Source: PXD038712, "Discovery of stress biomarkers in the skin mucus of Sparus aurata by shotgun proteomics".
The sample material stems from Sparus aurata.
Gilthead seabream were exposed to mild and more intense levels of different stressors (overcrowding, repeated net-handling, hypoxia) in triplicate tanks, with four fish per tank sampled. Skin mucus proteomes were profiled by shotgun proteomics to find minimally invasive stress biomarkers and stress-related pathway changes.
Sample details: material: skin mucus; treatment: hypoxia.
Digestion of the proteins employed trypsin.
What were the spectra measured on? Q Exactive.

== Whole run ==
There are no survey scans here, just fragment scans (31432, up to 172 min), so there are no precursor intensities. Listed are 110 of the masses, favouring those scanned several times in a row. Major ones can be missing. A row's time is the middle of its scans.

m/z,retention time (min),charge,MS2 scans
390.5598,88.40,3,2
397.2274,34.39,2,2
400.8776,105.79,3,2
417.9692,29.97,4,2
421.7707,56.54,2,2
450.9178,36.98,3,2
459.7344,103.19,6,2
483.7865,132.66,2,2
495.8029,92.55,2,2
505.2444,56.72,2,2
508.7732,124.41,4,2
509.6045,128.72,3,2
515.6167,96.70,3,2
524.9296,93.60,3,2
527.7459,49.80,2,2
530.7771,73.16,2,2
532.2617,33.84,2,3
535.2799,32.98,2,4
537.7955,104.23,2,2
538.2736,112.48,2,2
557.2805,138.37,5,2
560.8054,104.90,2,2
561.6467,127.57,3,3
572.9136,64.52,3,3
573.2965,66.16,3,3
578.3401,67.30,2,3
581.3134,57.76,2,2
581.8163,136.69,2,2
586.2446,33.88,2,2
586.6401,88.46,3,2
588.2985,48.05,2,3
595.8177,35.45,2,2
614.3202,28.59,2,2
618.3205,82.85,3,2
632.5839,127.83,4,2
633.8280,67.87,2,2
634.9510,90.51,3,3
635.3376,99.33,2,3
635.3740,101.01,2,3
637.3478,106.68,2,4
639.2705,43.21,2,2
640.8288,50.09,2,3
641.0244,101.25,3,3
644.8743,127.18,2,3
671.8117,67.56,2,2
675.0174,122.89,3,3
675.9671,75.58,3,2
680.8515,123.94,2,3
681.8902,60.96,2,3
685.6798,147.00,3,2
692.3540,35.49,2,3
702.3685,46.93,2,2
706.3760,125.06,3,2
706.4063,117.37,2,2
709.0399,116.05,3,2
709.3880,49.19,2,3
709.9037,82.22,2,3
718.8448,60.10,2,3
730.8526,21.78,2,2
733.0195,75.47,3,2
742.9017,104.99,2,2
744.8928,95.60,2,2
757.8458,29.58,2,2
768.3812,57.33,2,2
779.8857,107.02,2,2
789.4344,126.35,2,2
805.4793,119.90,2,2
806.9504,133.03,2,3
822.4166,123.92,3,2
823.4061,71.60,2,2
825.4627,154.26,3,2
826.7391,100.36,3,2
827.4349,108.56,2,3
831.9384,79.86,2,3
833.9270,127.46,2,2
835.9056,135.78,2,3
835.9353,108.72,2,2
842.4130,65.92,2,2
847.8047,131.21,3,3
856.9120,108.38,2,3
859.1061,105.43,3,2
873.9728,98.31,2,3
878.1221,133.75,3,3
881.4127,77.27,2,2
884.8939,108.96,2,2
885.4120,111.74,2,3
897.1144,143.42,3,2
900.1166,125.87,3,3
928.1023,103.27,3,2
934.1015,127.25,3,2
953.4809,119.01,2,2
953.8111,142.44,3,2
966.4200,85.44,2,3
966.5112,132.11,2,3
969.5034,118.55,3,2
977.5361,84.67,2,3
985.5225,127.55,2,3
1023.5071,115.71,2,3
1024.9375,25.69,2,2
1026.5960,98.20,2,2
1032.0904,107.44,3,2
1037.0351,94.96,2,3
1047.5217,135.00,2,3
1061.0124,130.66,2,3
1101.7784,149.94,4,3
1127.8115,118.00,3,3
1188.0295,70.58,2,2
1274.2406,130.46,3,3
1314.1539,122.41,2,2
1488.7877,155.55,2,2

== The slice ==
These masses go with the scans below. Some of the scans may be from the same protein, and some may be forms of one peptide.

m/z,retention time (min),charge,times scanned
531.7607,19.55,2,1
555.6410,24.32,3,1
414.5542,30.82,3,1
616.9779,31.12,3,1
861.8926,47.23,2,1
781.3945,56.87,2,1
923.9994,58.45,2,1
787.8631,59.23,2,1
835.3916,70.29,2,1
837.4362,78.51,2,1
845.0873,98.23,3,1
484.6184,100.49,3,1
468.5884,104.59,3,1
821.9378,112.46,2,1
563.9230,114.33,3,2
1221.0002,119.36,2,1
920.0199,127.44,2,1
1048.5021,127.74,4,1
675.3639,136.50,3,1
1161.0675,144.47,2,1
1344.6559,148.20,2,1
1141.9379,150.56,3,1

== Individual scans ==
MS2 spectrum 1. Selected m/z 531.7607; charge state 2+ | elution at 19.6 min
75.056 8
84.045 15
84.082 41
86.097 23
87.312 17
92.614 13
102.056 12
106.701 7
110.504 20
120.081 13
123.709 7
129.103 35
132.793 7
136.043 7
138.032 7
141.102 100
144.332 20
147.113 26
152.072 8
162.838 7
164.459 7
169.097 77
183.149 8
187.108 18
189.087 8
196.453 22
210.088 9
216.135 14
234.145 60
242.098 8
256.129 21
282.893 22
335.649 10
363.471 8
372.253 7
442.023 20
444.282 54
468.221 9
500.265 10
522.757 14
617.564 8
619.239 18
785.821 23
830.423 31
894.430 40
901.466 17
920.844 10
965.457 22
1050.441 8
Matched peaks: 147.113 -> y1 | 234.145 -> y2 | 444.282 -> y4 | 894.430 -> y8 | 965.457 -> y9 | 169.097 -> b2 | 256.129 -> b3 | 619.239 -> b6 | 129.103 -> y1-H2O | 216.135 -> y2-H2O | 830.423 -> y8-CH4SO | 901.466 -> y9-CH4SO | 141.102 -> a2 | 522.757 -> precursor-H2O^2 | 84.045 -> imm(E-H2O) | 84.082 -> imm(K-NH3) | 86.097 -> imm(L/I) | 102.056 -> imm(E)
Putative peptide: PASSM[+15.9949]EPISK (confidence 99%)
Protein: Cytokine-like nuclear factor N-PAC (GLYR1, A0A671UST6)

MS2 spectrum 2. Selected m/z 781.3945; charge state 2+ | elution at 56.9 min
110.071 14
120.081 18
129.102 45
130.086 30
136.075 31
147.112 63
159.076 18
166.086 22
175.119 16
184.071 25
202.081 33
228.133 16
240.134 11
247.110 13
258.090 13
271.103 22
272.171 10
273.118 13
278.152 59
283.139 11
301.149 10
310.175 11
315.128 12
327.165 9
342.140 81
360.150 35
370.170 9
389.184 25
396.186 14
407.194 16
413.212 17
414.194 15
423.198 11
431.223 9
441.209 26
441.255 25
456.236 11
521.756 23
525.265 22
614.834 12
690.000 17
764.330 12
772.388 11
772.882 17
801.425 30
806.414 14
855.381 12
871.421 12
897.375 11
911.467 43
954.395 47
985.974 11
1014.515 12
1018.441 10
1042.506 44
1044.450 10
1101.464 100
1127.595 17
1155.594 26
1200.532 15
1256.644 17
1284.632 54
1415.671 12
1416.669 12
Matched peaks: 147.112 -> y1 | 278.152 -> y2 | 407.194 -> y3 | 441.255 -> b4 | 911.467 -> b9 | 456.236 -> b9^2 | 1042.506 -> b10 | 521.756 -> b10^2 | 1155.594 -> b11 | 1284.632 -> b12 | 1415.671 -> b13 | 129.102 -> y1-H2O | 130.086 -> y1-NH3 | 389.184 -> y3-H2O | 1014.515 -> a10 | 1127.595 -> a11 | 1256.644 -> a12 | 772.388 -> precursor-H2O^2 | 772.882 -> precursor-NH3^2 | 327.165 -> internal QPT | 1416.669 -> b13 13C
Putative peptide: RGVQPTASNMLEMK (confidence 90%)
Protein: Cysteine rich secretory protein 3 (CRISP3, A0A671VSM2)
Likely also present: ASNSVFGDPC[+57.0215]GGTYK, charge 2, m/z 780.34; its peaks: 159.076 -> b2 | 273.118 -> b3 | 310.175 -> y2 | 360.150 -> b4 | 525.265 -> y5 | 897.375 -> y8 | 954.395 -> y9 | 1101.464 -> y10 | 1200.532 -> y11

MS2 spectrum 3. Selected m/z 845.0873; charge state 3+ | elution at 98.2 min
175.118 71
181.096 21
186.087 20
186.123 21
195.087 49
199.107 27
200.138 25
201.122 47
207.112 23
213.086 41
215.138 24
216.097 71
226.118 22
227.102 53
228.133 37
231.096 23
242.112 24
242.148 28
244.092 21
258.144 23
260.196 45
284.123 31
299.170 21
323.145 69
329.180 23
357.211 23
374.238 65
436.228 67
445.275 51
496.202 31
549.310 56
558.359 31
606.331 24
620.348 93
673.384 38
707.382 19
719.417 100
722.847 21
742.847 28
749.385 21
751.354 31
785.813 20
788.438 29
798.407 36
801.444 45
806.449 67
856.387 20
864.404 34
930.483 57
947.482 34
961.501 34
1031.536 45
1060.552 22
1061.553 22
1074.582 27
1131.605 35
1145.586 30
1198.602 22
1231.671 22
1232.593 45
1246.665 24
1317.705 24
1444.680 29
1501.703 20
Matched peaks: 260.196 -> y2 | 374.238 -> y3 | 445.275 -> y4 | 558.359 -> y5 | 673.384 -> y6 | 801.444 -> y7 | 930.483 -> y8 | 1031.536 -> y9 | 1444.680 -> y13 | 722.847 -> y13^2 | 1501.703 -> y14 | 751.354 -> y14^2 | 864.404 -> y16^2 | 195.087 -> b2 | 323.145 -> b3 | 436.228 -> b4 | 549.310 -> b5 | 620.348 -> b6 | 719.417 -> b7 | 806.449 -> b8 | 357.211 -> y3-NH3 | 788.438 -> b8-H2O | 186.087 -> internal AN | 199.107 -> internal PE-CO | 200.138 -> internal NL-CO | 213.086 -> internal PD | 216.097 -> internal NT | 227.102 -> internal PE | 228.133 -> internal NL | 231.096 -> internal TE | 242.148 -> internal QL | 244.092 -> internal QD | 258.144 -> internal AVS | 284.123 -> internal PEG | 299.170 -> internal LAN | 496.202 -> internal PEGPD
Putative peptide: GHQLLAVSPEGPDSNTEQDLANLK (confidence 99%)
Protein: Dystonin (DST, A0A671WQE1)

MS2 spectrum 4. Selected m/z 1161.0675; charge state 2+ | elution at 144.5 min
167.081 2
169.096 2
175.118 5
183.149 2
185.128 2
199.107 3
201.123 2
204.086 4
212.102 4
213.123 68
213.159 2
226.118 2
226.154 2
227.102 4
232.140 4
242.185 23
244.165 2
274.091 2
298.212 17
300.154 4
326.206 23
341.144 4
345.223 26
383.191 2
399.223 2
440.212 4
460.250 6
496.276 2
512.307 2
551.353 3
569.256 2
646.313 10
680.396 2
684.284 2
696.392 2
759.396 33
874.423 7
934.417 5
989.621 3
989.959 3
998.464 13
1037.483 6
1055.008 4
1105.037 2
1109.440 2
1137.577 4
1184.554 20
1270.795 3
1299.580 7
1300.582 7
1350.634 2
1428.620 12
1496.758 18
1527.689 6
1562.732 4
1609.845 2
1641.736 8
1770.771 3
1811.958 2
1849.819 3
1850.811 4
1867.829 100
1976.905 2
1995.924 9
Matched peaks: 175.118 -> y1 | 232.140 -> y2 | 345.223 -> y3 | 460.250 -> y4 | 646.313 -> y6 | 759.396 -> y7 | 874.423 -> y8 | 1037.483 -> y9 | 1184.554 -> y10 | 1299.580 -> y11 | 1428.620 -> y12 | 1527.689 -> y13 | 1641.736 -> y14 | 1770.771 -> y15 | 1867.829 -> y16 | 934.417 -> y16^2 | 1995.924 -> y17 | 998.464 -> y17^2 | 1055.008 -> y18^2 | 213.123 -> b2 | 326.206 -> b3 | 551.353 -> b5 | 680.396 -> b6 | 1137.577 -> b10 | 1562.732 -> b13 | 1976.905 -> b17 | 1849.819 -> y16-H2O | 1850.811 -> y16-NH3 | 989.959 -> y17-NH3^2 | 185.128 -> a2 | 298.212 -> a3 | 199.107 -> internal PE-CO | 213.159 -> internal VI | 226.154 -> internal KP | 227.102 -> internal PE | 242.185 -> internal IK | 300.154 -> internal IGE | 341.144 -> internal PEN | 440.212 -> internal PENV | 569.256 -> internal PENVE | 684.284 -> internal PENVED | 1300.582 -> y11 13C
Putative peptide: [+42.0106]-AVIKPENVEDFYDIGEDLGR (confidence 99%)
Protein: non-specific serine/threonine protein kinase (si:dkey-240h12.4, A0A671U8L6)

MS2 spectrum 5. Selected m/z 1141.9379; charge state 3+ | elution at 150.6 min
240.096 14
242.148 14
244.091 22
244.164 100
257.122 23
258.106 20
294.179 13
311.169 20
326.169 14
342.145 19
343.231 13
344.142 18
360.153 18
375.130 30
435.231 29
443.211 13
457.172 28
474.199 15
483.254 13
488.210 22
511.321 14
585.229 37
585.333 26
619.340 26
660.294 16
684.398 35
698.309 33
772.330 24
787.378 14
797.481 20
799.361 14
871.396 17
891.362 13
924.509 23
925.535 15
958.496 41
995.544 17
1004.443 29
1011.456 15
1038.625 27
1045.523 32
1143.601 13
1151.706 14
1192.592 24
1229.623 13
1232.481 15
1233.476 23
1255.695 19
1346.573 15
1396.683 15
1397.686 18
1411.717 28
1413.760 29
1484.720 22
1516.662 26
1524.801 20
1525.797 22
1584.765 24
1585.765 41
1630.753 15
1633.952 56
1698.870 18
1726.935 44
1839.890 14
Matched peaks: 244.164 -> y2 | 343.231 -> y3 | 585.333 -> y6 | 684.398 -> y7 | 797.481 -> y8 | 925.535 -> y9 | 1038.625 -> y10 | 1151.706 -> y11 | 1633.952 -> y16 | 891.362 -> b8 | 1004.443 -> b9 | 311.169 -> internal PVN | 360.153 -> internal PFD | 483.254 -> internal PVNTA | 488.210 -> internal PFDQ | 660.294 -> internal PFDQTA
Putative peptide: AC[+57.0215]PFDQTAISTDIEQLPVNTALLQLVGGQVPK (confidence 90%)
Protein: RING-type E3 ubiquitin transferase (RC3H1, A0A671XQ85)

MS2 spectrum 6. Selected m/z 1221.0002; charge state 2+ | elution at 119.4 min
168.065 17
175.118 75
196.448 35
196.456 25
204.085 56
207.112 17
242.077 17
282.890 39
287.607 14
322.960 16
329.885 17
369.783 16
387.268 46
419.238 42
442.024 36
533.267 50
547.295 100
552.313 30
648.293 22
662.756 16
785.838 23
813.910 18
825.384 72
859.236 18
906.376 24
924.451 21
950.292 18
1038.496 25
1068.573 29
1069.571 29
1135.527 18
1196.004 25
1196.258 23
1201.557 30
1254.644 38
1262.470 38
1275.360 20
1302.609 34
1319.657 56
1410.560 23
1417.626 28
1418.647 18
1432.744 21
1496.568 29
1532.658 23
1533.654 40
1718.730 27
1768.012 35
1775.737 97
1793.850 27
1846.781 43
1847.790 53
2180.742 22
Matched peaks: 175.118 -> y1 | 419.238 -> y3 | 547.295 -> y4 | 825.384 -> y6 | 924.451 -> y7 | 1038.496 -> y8 | 1201.557 -> y9 | 1302.609 -> y10 | 1417.626 -> y11 | 1532.658 -> y12 | 1718.730 -> y14 | 1775.737 -> y15 | 1846.781 -> y16 | 1533.654 -> y12 13C | 1847.790 -> y16 13C
Putative peptide: GMDSGFAGGEDDTYNVYDQPFR (confidence 99%)
Protein: SNW domain-containing protein 1 (SNW1, A0A671VEW2)

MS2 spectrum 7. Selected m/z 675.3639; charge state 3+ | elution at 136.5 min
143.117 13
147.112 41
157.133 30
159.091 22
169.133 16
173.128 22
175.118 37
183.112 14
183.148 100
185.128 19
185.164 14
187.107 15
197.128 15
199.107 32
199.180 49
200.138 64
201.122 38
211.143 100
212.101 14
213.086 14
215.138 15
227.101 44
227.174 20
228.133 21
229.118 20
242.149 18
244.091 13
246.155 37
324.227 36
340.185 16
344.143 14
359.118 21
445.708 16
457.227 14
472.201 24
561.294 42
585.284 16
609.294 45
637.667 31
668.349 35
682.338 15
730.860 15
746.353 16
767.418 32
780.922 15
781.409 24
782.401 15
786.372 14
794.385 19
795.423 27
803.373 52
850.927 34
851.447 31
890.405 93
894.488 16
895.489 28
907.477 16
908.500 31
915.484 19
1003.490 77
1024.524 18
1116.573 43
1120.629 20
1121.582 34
Matched peaks: 175.118 -> y1 | 246.155 -> y2 | 609.294 -> y5 | 746.353 -> y6 | 803.373 -> y7 | 890.405 -> y8 | 445.708 -> y8^2 | 1003.490 -> y9 | 1116.573 -> y10 | 794.385 -> y14^2 | 850.927 -> y15^2 | 907.477 -> y16^2 | 637.667 -> y17^3 | 211.143 -> b2 | 324.227 -> b3 | 795.423 -> b7 | 908.500 -> b8 | 183.148 -> a2 | 173.128 -> internal LS-CO | 183.112 -> internal LS-H2O | 199.180 -> internal LL-CO | 201.122 -> internal LS | 227.174 -> internal LL | 229.118 -> internal DI | 242.149 -> internal LQ | 244.091 -> internal QD | 344.143 -> internal DDI | 359.118 -> internal QDD | 457.227 -> internal DDII | 472.201 -> internal LQDD | 682.338 -> internal PLLQDD
Putative peptide: LPLLQDDIILSGHSFEAR (confidence 99%)
Protein: Methylcrotonoyl-CoA carboxylase subunit alpha, mitochondrial (MCCC1, A0A671UIY4)

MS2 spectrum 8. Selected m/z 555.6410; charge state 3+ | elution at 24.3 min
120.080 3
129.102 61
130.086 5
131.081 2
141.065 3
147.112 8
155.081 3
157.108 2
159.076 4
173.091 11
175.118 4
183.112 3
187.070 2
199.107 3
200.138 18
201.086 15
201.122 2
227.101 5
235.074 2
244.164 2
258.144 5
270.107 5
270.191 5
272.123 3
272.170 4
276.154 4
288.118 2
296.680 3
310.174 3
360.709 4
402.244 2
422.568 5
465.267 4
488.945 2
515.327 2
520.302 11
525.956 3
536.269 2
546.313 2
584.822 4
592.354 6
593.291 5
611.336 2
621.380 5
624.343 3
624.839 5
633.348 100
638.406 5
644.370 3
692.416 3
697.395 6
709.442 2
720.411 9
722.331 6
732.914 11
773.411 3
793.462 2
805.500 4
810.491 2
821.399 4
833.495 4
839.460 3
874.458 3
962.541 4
Matched peaks: 175.118 -> y1 | 272.170 -> y2 | 638.406 -> y5 | 709.442 -> y6 | 810.491 -> y7 | 520.302 -> y9^2 | 584.822 -> y10^2 | 633.348 -> y11^2 | 697.395 -> y12^2 | 465.267 -> y12^3 | 732.914 -> y13^2 | 488.945 -> y13^3 | 201.086 -> b2 | 272.123 -> b3 | 157.108 -> y1-H2O | 621.380 -> y5-NH3 | 692.416 -> y6-NH3 | 793.462 -> y7-NH3 | 624.343 -> y11-H2O^2 | 624.839 -> y11-NH3^2 | 173.091 -> a2 | 199.107 -> internal PE-CO | 200.138 -> internal AK | 227.101 -> internal PE | 270.191 -> internal LR
Putative peptide: AEAKPETQTAPLRPR (confidence 99%)
Protein: G3BP stress granule assembly factor 2b (G3BP2, A0A671WR87)
Likely also present: ASEVEGPEYK, charge 2, m/z 554.76; its peaks: 147.112 -> y1 | 159.076 -> b2 | 288.118 -> b3 | 310.174 -> y2 | 536.269 -> y4 | 593.291 -> y5 | 722.331 -> y6 | 821.399 -> y7

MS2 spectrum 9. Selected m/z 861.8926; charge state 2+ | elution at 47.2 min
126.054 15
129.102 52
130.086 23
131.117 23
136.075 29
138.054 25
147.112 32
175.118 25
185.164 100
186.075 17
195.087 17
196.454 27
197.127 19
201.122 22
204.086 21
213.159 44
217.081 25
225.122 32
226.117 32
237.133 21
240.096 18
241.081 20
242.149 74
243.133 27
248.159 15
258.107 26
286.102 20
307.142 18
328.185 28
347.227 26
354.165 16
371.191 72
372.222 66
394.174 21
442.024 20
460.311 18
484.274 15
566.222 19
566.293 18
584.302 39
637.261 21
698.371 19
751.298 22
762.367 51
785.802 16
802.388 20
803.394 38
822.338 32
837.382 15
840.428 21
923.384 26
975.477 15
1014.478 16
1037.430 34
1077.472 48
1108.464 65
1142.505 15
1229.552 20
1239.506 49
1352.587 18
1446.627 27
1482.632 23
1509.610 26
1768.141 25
Matched peaks: 147.112 -> y1 | 307.142 -> y2 | 394.174 -> y3 | 566.222 -> y5 | 637.261 -> y6 | 751.298 -> y7 | 822.338 -> y8 | 923.384 -> y9 | 1037.430 -> y10 | 1108.464 -> y11 | 1239.506 -> y12 | 1352.587 -> y13 | 242.149 -> b2 | 371.191 -> b3 | 484.274 -> b4 | 129.102 -> y1-H2O | 130.086 -> y1-NH3 | 225.122 -> b2-NH3 | 354.165 -> b3-NH3
Putative peptide: LQELMANTANAGDSC[+57.0215]K (confidence 99%)
Protein: Dystonin (DST, A0A671WQE1)

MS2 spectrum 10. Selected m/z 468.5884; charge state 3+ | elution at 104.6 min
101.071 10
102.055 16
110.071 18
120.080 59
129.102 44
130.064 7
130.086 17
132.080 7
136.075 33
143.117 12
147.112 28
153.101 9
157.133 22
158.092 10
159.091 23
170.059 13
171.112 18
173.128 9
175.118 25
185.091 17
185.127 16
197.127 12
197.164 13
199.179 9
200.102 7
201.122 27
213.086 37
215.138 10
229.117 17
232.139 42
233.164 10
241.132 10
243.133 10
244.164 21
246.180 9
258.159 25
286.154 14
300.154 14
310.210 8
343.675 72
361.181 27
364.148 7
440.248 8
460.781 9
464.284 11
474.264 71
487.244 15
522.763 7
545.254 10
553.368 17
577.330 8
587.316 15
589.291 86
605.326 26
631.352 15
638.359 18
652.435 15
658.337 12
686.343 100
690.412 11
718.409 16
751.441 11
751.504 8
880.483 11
Matched peaks: 175.118 -> y1 | 232.139 -> y2 | 361.181 -> y3 | 474.264 -> y4 | 589.291 -> y5 | 686.343 -> y6 | 343.675 -> y6^2 | 605.326 -> b5 | 718.409 -> b6 | 158.092 -> y1-NH3 | 587.316 -> b5-H2O | 577.330 -> a5 | 690.412 -> a6 | 173.128 -> internal SL-CO | 185.091 -> internal PD-CO | 201.122 -> internal SL | 213.086 -> internal PD | 215.138 -> internal IE-CO | 229.117 -> internal DL | 243.133 -> internal IE | 300.154 -> internal LEG | 364.148 -> internal EFS | 102.055 -> imm(E) | 120.080 -> imm(F)
Putative peptide: KIEFSLPDLEGR (confidence 99%)
Protein: 26S proteasome regulatory subunit 7 (PSMC2, A0A671YF28)

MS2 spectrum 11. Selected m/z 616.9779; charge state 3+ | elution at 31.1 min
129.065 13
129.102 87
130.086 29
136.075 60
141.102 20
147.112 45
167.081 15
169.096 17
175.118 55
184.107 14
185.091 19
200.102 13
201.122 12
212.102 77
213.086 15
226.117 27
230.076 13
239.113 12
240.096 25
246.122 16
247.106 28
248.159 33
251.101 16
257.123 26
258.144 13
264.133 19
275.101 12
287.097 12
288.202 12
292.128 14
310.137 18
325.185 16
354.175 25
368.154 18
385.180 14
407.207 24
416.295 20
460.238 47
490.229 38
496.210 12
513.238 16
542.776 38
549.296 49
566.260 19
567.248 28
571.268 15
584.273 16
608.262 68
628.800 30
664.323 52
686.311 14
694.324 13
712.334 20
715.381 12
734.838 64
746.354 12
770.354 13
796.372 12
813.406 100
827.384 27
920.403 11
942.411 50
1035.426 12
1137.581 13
Matched peaks: 147.112 -> y1 | 248.159 -> y2 | 460.238 -> y4 | 813.406 -> y7 | 407.207 -> y7^2 | 1137.581 -> y10 | 257.123 -> b2 | 385.180 -> b3 | 513.238 -> b4 | 584.273 -> b5 | 712.334 -> b6 | 129.102 -> y1-H2O | 130.086 -> y1-NH3 | 571.268 -> y5-NH3 | 796.372 -> y7-NH3 | 239.113 -> b2-H2O | 240.096 -> b2-NH3 | 368.154 -> b3-NH3 | 496.210 -> b4-NH3 | 566.260 -> b5-H2O | 567.248 -> b5-NH3 | 694.324 -> b6-H2O | 325.185 -> internal PNI | 354.175 -> internal PQQ
Putative peptide: QQQQAQPNIPQQPDTK (confidence 99%)
Protein: ubiquitinyl hydrolase 1 (ATXN3, A0A671W4T9)

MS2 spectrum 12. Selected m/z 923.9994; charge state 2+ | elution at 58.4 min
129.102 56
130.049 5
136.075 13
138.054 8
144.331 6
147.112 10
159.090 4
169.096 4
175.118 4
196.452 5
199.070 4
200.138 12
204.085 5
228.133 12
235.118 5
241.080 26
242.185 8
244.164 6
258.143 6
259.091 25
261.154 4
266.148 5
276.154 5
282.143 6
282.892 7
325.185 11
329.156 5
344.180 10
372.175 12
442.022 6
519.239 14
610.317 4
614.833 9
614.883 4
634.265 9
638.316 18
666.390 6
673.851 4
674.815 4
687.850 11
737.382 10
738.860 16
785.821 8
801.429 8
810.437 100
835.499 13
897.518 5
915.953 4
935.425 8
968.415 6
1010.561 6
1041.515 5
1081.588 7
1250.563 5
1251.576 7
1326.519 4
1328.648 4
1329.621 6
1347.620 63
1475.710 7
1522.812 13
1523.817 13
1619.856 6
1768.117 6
Matched peaks: 147.112 -> y1 | 666.390 -> y6 | 1010.561 -> y10 | 1081.588 -> y11 | 1522.812 -> y16 | 1619.856 -> y17 | 810.437 -> y17^2 | 228.133 -> b2 | 325.185 -> b3 | 129.102 -> y1-H2O | 801.429 -> y17-H2O^2 | 200.138 -> a2 | 258.143 -> internal GTV | 282.143 -> internal PPS | 1523.817 -> y16 13C
Putative peptide: NLPPSGTVASSGISPHVVK (confidence 90%)
Protein: G3BP stress granule assembly factor 2b (G3BP2, A0A671WR87)

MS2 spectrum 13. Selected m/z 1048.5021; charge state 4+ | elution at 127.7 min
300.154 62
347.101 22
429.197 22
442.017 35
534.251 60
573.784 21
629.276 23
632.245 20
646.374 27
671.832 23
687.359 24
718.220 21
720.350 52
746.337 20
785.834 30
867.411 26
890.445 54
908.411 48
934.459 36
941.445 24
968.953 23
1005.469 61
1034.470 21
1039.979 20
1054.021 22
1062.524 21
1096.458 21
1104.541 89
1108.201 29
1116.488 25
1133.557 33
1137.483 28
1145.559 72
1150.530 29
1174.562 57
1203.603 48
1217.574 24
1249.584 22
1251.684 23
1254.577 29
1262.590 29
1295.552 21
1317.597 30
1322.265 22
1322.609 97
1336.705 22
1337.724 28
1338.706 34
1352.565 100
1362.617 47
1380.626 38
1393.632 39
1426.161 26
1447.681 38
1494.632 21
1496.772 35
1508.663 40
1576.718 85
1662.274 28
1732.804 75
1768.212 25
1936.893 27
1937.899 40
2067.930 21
Matched peaks: 646.374 -> y5 | 890.445 -> y7 | 1005.469 -> y8 | 1104.541 -> y9 | 1203.603 -> y10 | 1447.681 -> y12 | 1576.718 -> y13 | 1732.804 -> y15 | 1936.893 -> y17 | 968.953 -> y17^2 | 2067.930 -> y18 | 1034.470 -> y18^2 | 1150.530 -> y32^3 | 1322.265 -> y37^3 | 671.832 -> b13^2 | 720.350 -> b14^2 | 1062.524 -> b21^2 | 1054.021 -> b21-NH3^2 | 1249.584 -> b25-H2O^2 | 300.154 -> internal IGE | 429.197 -> internal IGEE | 1322.609 -> y37^3 13C | 1937.899 -> y17 13C
Putative peptide: LIGEEEAQTSAGRPAALAQTEMGFGVEDEVVDEDEELKK (confidence 90%)
Protein: ubiquitinyl hydrolase 1 (ATXN3, A0A671W4T9)

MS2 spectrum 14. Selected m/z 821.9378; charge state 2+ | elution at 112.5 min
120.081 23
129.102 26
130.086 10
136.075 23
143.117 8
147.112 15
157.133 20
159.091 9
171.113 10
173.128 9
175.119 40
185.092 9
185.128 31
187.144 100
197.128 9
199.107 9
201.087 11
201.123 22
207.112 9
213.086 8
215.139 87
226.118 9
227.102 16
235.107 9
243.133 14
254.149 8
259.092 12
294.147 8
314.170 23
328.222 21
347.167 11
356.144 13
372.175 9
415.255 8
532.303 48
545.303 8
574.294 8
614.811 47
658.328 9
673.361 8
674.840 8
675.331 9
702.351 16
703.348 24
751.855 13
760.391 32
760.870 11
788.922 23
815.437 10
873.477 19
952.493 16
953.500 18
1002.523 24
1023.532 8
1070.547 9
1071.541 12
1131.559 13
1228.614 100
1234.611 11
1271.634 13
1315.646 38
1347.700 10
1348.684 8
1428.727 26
Matched peaks: 175.119 -> y1 | 545.303 -> y4 | 673.361 -> y5 | 760.391 -> y6 | 873.477 -> y7 | 1002.523 -> y8 | 1131.559 -> y9 | 1228.614 -> y10 | 614.811 -> y10^2 | 1315.646 -> y11 | 658.328 -> y11^2 | 1428.727 -> y12 | 215.139 -> b2 | 328.222 -> b3 | 415.255 -> b4 | 197.128 -> b2-H2O | 952.493 -> b9-H2O | 187.144 -> a2 | 173.128 -> internal LS-CO | 185.092 -> internal SP | 199.107 -> internal PE-CO | 201.123 -> internal LS | 227.102 -> internal PE | 243.133 -> internal EL | 259.092 -> internal EE | 356.144 -> internal PEE | 372.175 -> internal EEL | 953.500 -> b9-H2O 13C
Putative peptide: TILSPEELSQQLER (confidence 99%)
Protein: Eukaryotic translation initiation factor 4 gamma 3 (EIF4G3, A0A671YGC0)

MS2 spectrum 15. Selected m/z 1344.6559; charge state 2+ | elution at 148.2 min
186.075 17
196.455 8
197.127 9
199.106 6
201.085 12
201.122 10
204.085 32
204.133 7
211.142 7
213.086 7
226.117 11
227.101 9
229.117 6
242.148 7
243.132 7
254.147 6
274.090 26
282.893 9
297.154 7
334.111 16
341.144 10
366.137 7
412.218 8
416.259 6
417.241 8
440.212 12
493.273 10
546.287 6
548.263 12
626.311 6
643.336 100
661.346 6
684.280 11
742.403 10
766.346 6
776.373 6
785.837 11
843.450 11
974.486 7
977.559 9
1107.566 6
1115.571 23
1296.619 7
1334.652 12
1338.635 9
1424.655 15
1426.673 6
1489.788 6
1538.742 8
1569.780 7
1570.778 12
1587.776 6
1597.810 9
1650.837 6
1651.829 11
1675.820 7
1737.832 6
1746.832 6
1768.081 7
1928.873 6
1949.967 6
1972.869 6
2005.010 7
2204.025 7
Matched peaks: 204.133 -> y2 | 417.241 -> y4 | 546.287 -> y5 | 643.336 -> y6 | 742.403 -> y7 | 843.450 -> y8 | 974.486 -> y9 | 1424.655 -> y13 | 1650.837 -> y15 | 1737.832 -> y16 | 2005.010 -> y19 | 1115.571 -> y22^2 | 201.085 -> b2 | 684.280 -> b7 | 626.311 -> y6-NH3 | 1928.873 -> b19-H2O | 226.117 -> internal PGA | 341.144 -> internal PEN | 440.212 -> internal VPEN | 493.273 -> internal PGAGPL | 1651.829 -> y15 13C
Putative peptide: AEEEPGAGPLSLLSDTFMTVPENVGK (confidence 90%)
Protein: Protein transport protein sec16 (SEC16A, A0A671XI42)

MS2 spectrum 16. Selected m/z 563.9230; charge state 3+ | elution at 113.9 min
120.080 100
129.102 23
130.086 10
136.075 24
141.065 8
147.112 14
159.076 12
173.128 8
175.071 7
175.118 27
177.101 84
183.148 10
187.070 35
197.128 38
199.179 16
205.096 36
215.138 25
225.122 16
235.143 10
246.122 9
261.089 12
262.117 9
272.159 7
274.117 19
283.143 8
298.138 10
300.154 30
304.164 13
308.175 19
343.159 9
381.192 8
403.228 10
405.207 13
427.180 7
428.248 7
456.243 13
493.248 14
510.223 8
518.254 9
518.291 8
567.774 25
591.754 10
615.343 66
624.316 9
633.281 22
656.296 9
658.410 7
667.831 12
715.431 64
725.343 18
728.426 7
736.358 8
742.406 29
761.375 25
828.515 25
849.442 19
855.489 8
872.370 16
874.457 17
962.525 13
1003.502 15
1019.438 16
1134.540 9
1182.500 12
Matched peaks: 147.112 -> y1 | 656.296 -> y6 | 872.370 -> y8 | 1019.438 -> y9 | 510.223 -> y9^2 | 1182.500 -> y10 | 591.754 -> y10^2 | 205.096 -> b2 | 262.117 -> b3 | 129.102 -> y1-H2O | 130.086 -> y1-NH3 | 177.101 -> a2 | 304.164 -> internal GFV | 120.080 -> imm(F) | 136.075 -> imm(Y)
Putative peptide: GFGFVYFTDHDAADK (confidence 99%)
Protein: Heterogeneous nuclear ribonucleoprotein A0 (HNRNPA0, A0A671YDI5)
Likely also present: TEPHTGLLLLPITER, charge 3, m/z 563.99; its peaks: 175.118 -> y1 | 405.207 -> y3 | 518.291 -> y4 | 615.343 -> y5 | 728.426 -> y6 | 736.358 -> b7 | 849.442 -> b8 | 962.525 -> b9

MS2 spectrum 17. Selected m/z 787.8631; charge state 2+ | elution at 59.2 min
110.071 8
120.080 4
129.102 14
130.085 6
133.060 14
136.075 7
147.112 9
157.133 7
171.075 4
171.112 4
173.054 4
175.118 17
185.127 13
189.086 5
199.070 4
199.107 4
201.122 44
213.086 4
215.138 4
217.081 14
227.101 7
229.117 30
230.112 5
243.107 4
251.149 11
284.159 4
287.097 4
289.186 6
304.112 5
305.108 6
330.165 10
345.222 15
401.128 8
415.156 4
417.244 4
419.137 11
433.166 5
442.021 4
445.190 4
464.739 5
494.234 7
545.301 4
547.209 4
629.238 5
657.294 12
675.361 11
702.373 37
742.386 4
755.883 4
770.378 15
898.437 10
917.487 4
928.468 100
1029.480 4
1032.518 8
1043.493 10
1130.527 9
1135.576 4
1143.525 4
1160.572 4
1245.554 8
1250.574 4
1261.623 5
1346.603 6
Matched peaks: 175.118 -> y1 | 417.244 -> y3 | 702.373 -> y6 | 928.468 -> y8 | 464.739 -> y8^2 | 1043.493 -> y9 | 1130.527 -> y10 | 1245.554 -> y11 | 1346.603 -> y12 | 229.117 -> b2 | 330.165 -> b3 | 445.190 -> b4 | 629.238 -> b6-H2O | 201.122 -> a2 | 171.075 -> internal ST-H2O | 189.086 -> internal ST | 199.070 -> internal TD-H2O | 199.107 -> internal PE-CO | 213.086 -> internal DP | 215.138 -> internal LT | 217.081 -> internal TD | 227.101 -> internal PE | 304.112 -> internal TDS | 419.137 -> internal TDSD
Putative peptide: DLTDSDPEPSTIER (confidence 99%)
Protein: Cytokine-like nuclear factor N-PAC (GLYR1, A0A671UST6)

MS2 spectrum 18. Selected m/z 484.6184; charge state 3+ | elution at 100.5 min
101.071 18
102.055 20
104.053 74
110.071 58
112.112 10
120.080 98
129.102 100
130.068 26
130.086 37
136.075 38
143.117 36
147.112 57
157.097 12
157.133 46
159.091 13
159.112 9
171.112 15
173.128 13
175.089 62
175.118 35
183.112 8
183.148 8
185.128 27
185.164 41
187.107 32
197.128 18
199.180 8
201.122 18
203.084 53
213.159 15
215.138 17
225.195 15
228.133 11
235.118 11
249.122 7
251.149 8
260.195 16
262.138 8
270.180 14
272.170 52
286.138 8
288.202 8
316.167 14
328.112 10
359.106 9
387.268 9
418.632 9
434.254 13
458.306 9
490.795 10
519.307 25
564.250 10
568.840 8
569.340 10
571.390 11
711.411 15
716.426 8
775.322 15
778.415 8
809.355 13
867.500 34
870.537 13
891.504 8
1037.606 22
Matched peaks: 147.112 -> y1 | 260.195 -> y2 | 711.411 -> y6 | 867.500 -> y8 | 434.254 -> y8^2 | 490.795 -> y9^2 | 1037.606 -> y10 | 519.307 -> y10^2 | 568.840 -> y11^2 | 203.084 -> b2 | 316.167 -> b3 | 129.102 -> y1-H2O | 130.086 -> y1-NH3 | 175.089 -> a2 | 228.133 -> internal GLG | 270.180 -> internal LVG | 104.053 -> imm(M) | 110.071 -> imm(H) | 569.340 -> y11^2 13C
Putative peptide: MALVGLGVNHTVLK (confidence 99%)
Protein: Ubiquinol-cytochrome c reductase core protein 2b (UQCRC2, A0A671TVW8)

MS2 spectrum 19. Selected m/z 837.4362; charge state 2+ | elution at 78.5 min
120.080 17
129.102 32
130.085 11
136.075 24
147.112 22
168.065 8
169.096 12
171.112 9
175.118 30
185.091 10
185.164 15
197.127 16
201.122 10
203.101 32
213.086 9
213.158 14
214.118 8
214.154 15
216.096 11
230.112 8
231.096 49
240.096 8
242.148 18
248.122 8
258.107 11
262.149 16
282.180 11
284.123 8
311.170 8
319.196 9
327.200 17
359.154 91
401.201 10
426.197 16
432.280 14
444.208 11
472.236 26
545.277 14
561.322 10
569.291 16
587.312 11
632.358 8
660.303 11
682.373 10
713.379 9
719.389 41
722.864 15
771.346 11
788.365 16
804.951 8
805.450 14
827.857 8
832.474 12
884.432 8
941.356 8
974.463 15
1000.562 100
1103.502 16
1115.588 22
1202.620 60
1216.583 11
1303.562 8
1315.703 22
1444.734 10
Matched peaks: 147.112 -> y1 | 319.196 -> y3 | 432.280 -> y4 | 561.322 -> y5 | 632.358 -> y6 | 719.389 -> y7 | 832.474 -> y8 | 1000.562 -> y10 | 1115.588 -> y11 | 1202.620 -> y12 | 1315.703 -> y13 | 231.096 -> b2 | 359.154 -> b3 | 472.236 -> b4 | 771.346 -> b7 | 129.102 -> y1-H2O | 130.085 -> y1-NH3 | 713.379 -> y14-H2O^2 | 213.086 -> b2-H2O | 203.101 -> a2 | 169.096 -> internal PA | 201.122 -> internal LS | 214.154 -> internal QL-CO | 230.112 -> internal EQ-CO | 240.096 -> internal EQ-H2O | 242.148 -> internal QL | 258.107 -> internal EQ | 282.180 -> internal PAI | 284.123 -> internal DPA | 401.201 -> internal ISAE | 444.208 -> internal QLSD | 569.291 -> internal PAISAE
Putative peptide: TEQLSDPAISAEIATK (confidence 99%)
Protein: Ethanolamine kinase (CHKB, A0A671Y8H0)
Likely also present: LVNMLESVQDNQQR, charge 2, m/z 837.42; its peaks: 175.118 -> y1 | 213.158 -> b2 | 327.200 -> b3 | 545.277 -> y4 | 660.303 -> y5 | 788.365 -> y6 | 974.463 -> y8 | 1103.502 -> y9 | 1216.583 -> y10

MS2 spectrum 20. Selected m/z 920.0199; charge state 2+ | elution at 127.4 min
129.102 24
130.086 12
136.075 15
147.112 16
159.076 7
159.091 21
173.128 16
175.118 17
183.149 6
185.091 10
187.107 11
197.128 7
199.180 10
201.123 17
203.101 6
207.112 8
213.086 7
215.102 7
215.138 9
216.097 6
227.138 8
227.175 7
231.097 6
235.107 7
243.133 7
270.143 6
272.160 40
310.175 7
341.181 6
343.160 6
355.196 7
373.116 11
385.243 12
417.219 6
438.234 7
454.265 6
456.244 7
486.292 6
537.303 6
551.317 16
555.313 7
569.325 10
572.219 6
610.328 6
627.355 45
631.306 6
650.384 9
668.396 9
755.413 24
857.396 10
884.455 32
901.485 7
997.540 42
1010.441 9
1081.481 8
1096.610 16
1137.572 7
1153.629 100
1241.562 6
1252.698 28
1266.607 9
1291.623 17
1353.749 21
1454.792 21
Matched peaks: 175.118 -> y1 | 417.219 -> y4 | 627.355 -> y6 | 755.413 -> y7 | 884.455 -> y8 | 997.540 -> y9 | 1096.610 -> y10 | 1153.629 -> y11 | 1252.698 -> y12 | 1353.749 -> y13 | 1454.792 -> y14 | 159.076 -> b2 | 272.160 -> b3 | 385.243 -> b4 | 486.292 -> b5 | 610.328 -> y6-NH3 | 569.325 -> b6-H2O | 668.396 -> b7-H2O | 173.128 -> internal TV-CO | 185.091 -> internal TT-H2O | 197.128 -> internal LT-H2O | 199.180 -> internal IL-CO | 201.123 -> internal TV | 203.101 -> internal TT | 215.138 -> internal LT | 227.175 -> internal IL | 243.133 -> internal LE
Putative peptide: SAILTTVGVLEQPLGNAR (confidence 99%)
Protein: Protein phosphatase 6, regulatory subunit 2a (PPP6R2, A0A671Y9Z8)

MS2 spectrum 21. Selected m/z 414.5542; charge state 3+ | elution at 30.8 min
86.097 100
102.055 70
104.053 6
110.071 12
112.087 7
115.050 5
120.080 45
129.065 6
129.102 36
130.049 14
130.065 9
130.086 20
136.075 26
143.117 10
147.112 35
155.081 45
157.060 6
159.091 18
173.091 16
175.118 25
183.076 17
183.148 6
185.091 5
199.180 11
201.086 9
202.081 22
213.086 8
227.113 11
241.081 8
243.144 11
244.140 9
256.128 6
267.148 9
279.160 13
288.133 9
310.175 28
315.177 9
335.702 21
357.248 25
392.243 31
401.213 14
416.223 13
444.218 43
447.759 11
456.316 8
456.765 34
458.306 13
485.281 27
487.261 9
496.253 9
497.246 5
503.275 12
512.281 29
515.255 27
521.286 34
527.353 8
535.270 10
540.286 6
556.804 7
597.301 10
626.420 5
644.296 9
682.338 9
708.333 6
Matched peaks: 175.118 -> y1 | 401.213 -> y3 | 279.160 -> y4^2 | 335.702 -> y5^2 | 392.243 -> y6^2 | 456.765 -> y7^2 | 521.286 -> y8^2 | 556.804 -> y9^2 | 201.086 -> b2 | 540.286 -> y4-NH3 | 447.759 -> y7-H2O^2 | 512.281 -> y8-H2O^2 | 183.076 -> b2-H2O | 102.055 -> a1 | 173.091 -> a2 | 86.097 -> imm(L/I) | 112.087 -> imm(R-NH3)
Putative peptide: EAEELIRPER (confidence 99%)
Protein: DNA replication licensing factor MCM6 (MCM6, A0A671TUN1)
Likely also present: SRAEAETWYK, charge 3, m/z 414.20; its peaks: 147.112 -> y1 | 244.140 -> b2 | 310.175 -> y2 | 315.177 -> b3 | 444.218 -> b4 | 496.253 -> y3 | 515.255 -> b5 | 597.301 -> y4 | 644.296 -> b6

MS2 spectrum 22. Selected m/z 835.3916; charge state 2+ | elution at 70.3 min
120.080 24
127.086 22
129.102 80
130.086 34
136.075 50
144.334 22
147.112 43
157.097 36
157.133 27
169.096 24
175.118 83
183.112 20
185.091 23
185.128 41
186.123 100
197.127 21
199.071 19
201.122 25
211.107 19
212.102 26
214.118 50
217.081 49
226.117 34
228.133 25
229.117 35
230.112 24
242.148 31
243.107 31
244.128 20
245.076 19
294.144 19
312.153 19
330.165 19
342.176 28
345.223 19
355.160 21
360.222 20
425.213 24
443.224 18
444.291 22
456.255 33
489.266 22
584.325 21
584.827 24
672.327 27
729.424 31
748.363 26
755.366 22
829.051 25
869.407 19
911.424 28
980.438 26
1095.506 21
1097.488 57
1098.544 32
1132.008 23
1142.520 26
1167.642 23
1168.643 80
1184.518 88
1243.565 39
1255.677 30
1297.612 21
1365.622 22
Matched peaks: 147.112 -> y1 | 360.222 -> y3 | 489.266 -> y4 | 748.363 -> y6 | 911.424 -> y7 | 1097.488 -> y9 | 1184.518 -> y10 | 1297.612 -> y11 | 157.097 -> b2 | 244.128 -> b3 | 130.086 -> y1-NH3 | 226.117 -> b3-H2O | 355.160 -> b4-H2O | 129.102 -> a2 | 312.153 -> internal SEL-H2O | 330.165 -> internal SEL | 136.075 -> imm(Y)
Putative peptide: GVSELSGEYC[+57.0215]VENVK (confidence 99%)
Protein: eEF1A lysine and N-terminal methyltransferase (METTL13, A0A671UZ27)

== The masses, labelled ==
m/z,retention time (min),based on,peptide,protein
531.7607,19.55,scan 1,PASSM[+15.9949]EPISK,GLYR1
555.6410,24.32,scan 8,AEAKPETQTAPLRPR,G3BP2
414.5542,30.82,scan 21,EAEELIRPER,MCM6
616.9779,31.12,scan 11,QQQQAQPNIPQQPDTK,ATXN3
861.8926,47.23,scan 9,LQELMANTANAGDSC[+57.0215]K,DST
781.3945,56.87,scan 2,RGVQPTASNMLEMK,CRISP3
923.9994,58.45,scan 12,NLPPSGTVASSGISPHVVK,G3BP2
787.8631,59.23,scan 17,DLTDSDPEPSTIER,GLYR1
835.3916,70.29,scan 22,GVSELSGEYC[+57.0215]VENVK,METTL13
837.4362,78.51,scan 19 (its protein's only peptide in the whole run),TEQLSDPAISAEIATK,CHKB (rests on one peptide)
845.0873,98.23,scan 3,GHQLLAVSPEGPDSNTEQDLANLK,DST
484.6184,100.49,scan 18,MALVGLGVNHTVLK,UQCRC2
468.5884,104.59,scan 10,KIEFSLPDLEGR,PSMC2
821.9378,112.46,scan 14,TILSPEELSQQLER,EIF4G3
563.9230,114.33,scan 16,GFGFVYFTDHDAADK,HNRNPA0
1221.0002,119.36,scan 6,GMDSGFAGGEDDTYNVYDQPFR,SNW1
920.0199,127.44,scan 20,SAILTTVGVLEQPLGNAR,PPP6R2
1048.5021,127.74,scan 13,LIGEEEAQTSAGRPAALAQTEMGFGVEDEVVDEDEELKK,ATXN3
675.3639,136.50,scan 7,LPLLQDDIILSGHSFEAR,MCCC1
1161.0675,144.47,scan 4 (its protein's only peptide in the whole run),[+42.0106]-AVIKPENVEDFYDIGEDLGR,si:dkey-240h12.4 (rests on one peptide)
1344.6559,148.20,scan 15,AEEEPGAGPLSLLSDTFMTVPENVGK,SEC16A
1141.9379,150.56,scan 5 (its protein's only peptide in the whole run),AC[+57.0215]PFDQTAISTDIEQLPVNTALLQLVGGQVPK,RC3H1 (rests on one peptide)

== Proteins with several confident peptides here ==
- Scans 1 and 17: 2 peptides of Cytokine-like nuclear factor N-PAC (GLYR1, A0A671UST6). These scans cover residues 136-149 and 182-191 of its 507 residues.
- Scans 3 and 9: 2 peptides of Dystonin (DST, A0A671WQE1). These scans cover residues 3908-3923 and 5236-5259 of its 6286 residues.
- Scans 8 and 12: 2 peptides of G3BP stress granule assembly factor 2b (G3BP2, A0A671WR87). These scans cover residues 254-272 and 280-294 of its 508 residues.
- Scans 11 and 13: 2 peptides of ubiquitinyl hydrolase 1 (ATXN3, A0A671W4T9). These scans cover residues 198-236 and 312-327 of its 348 residues.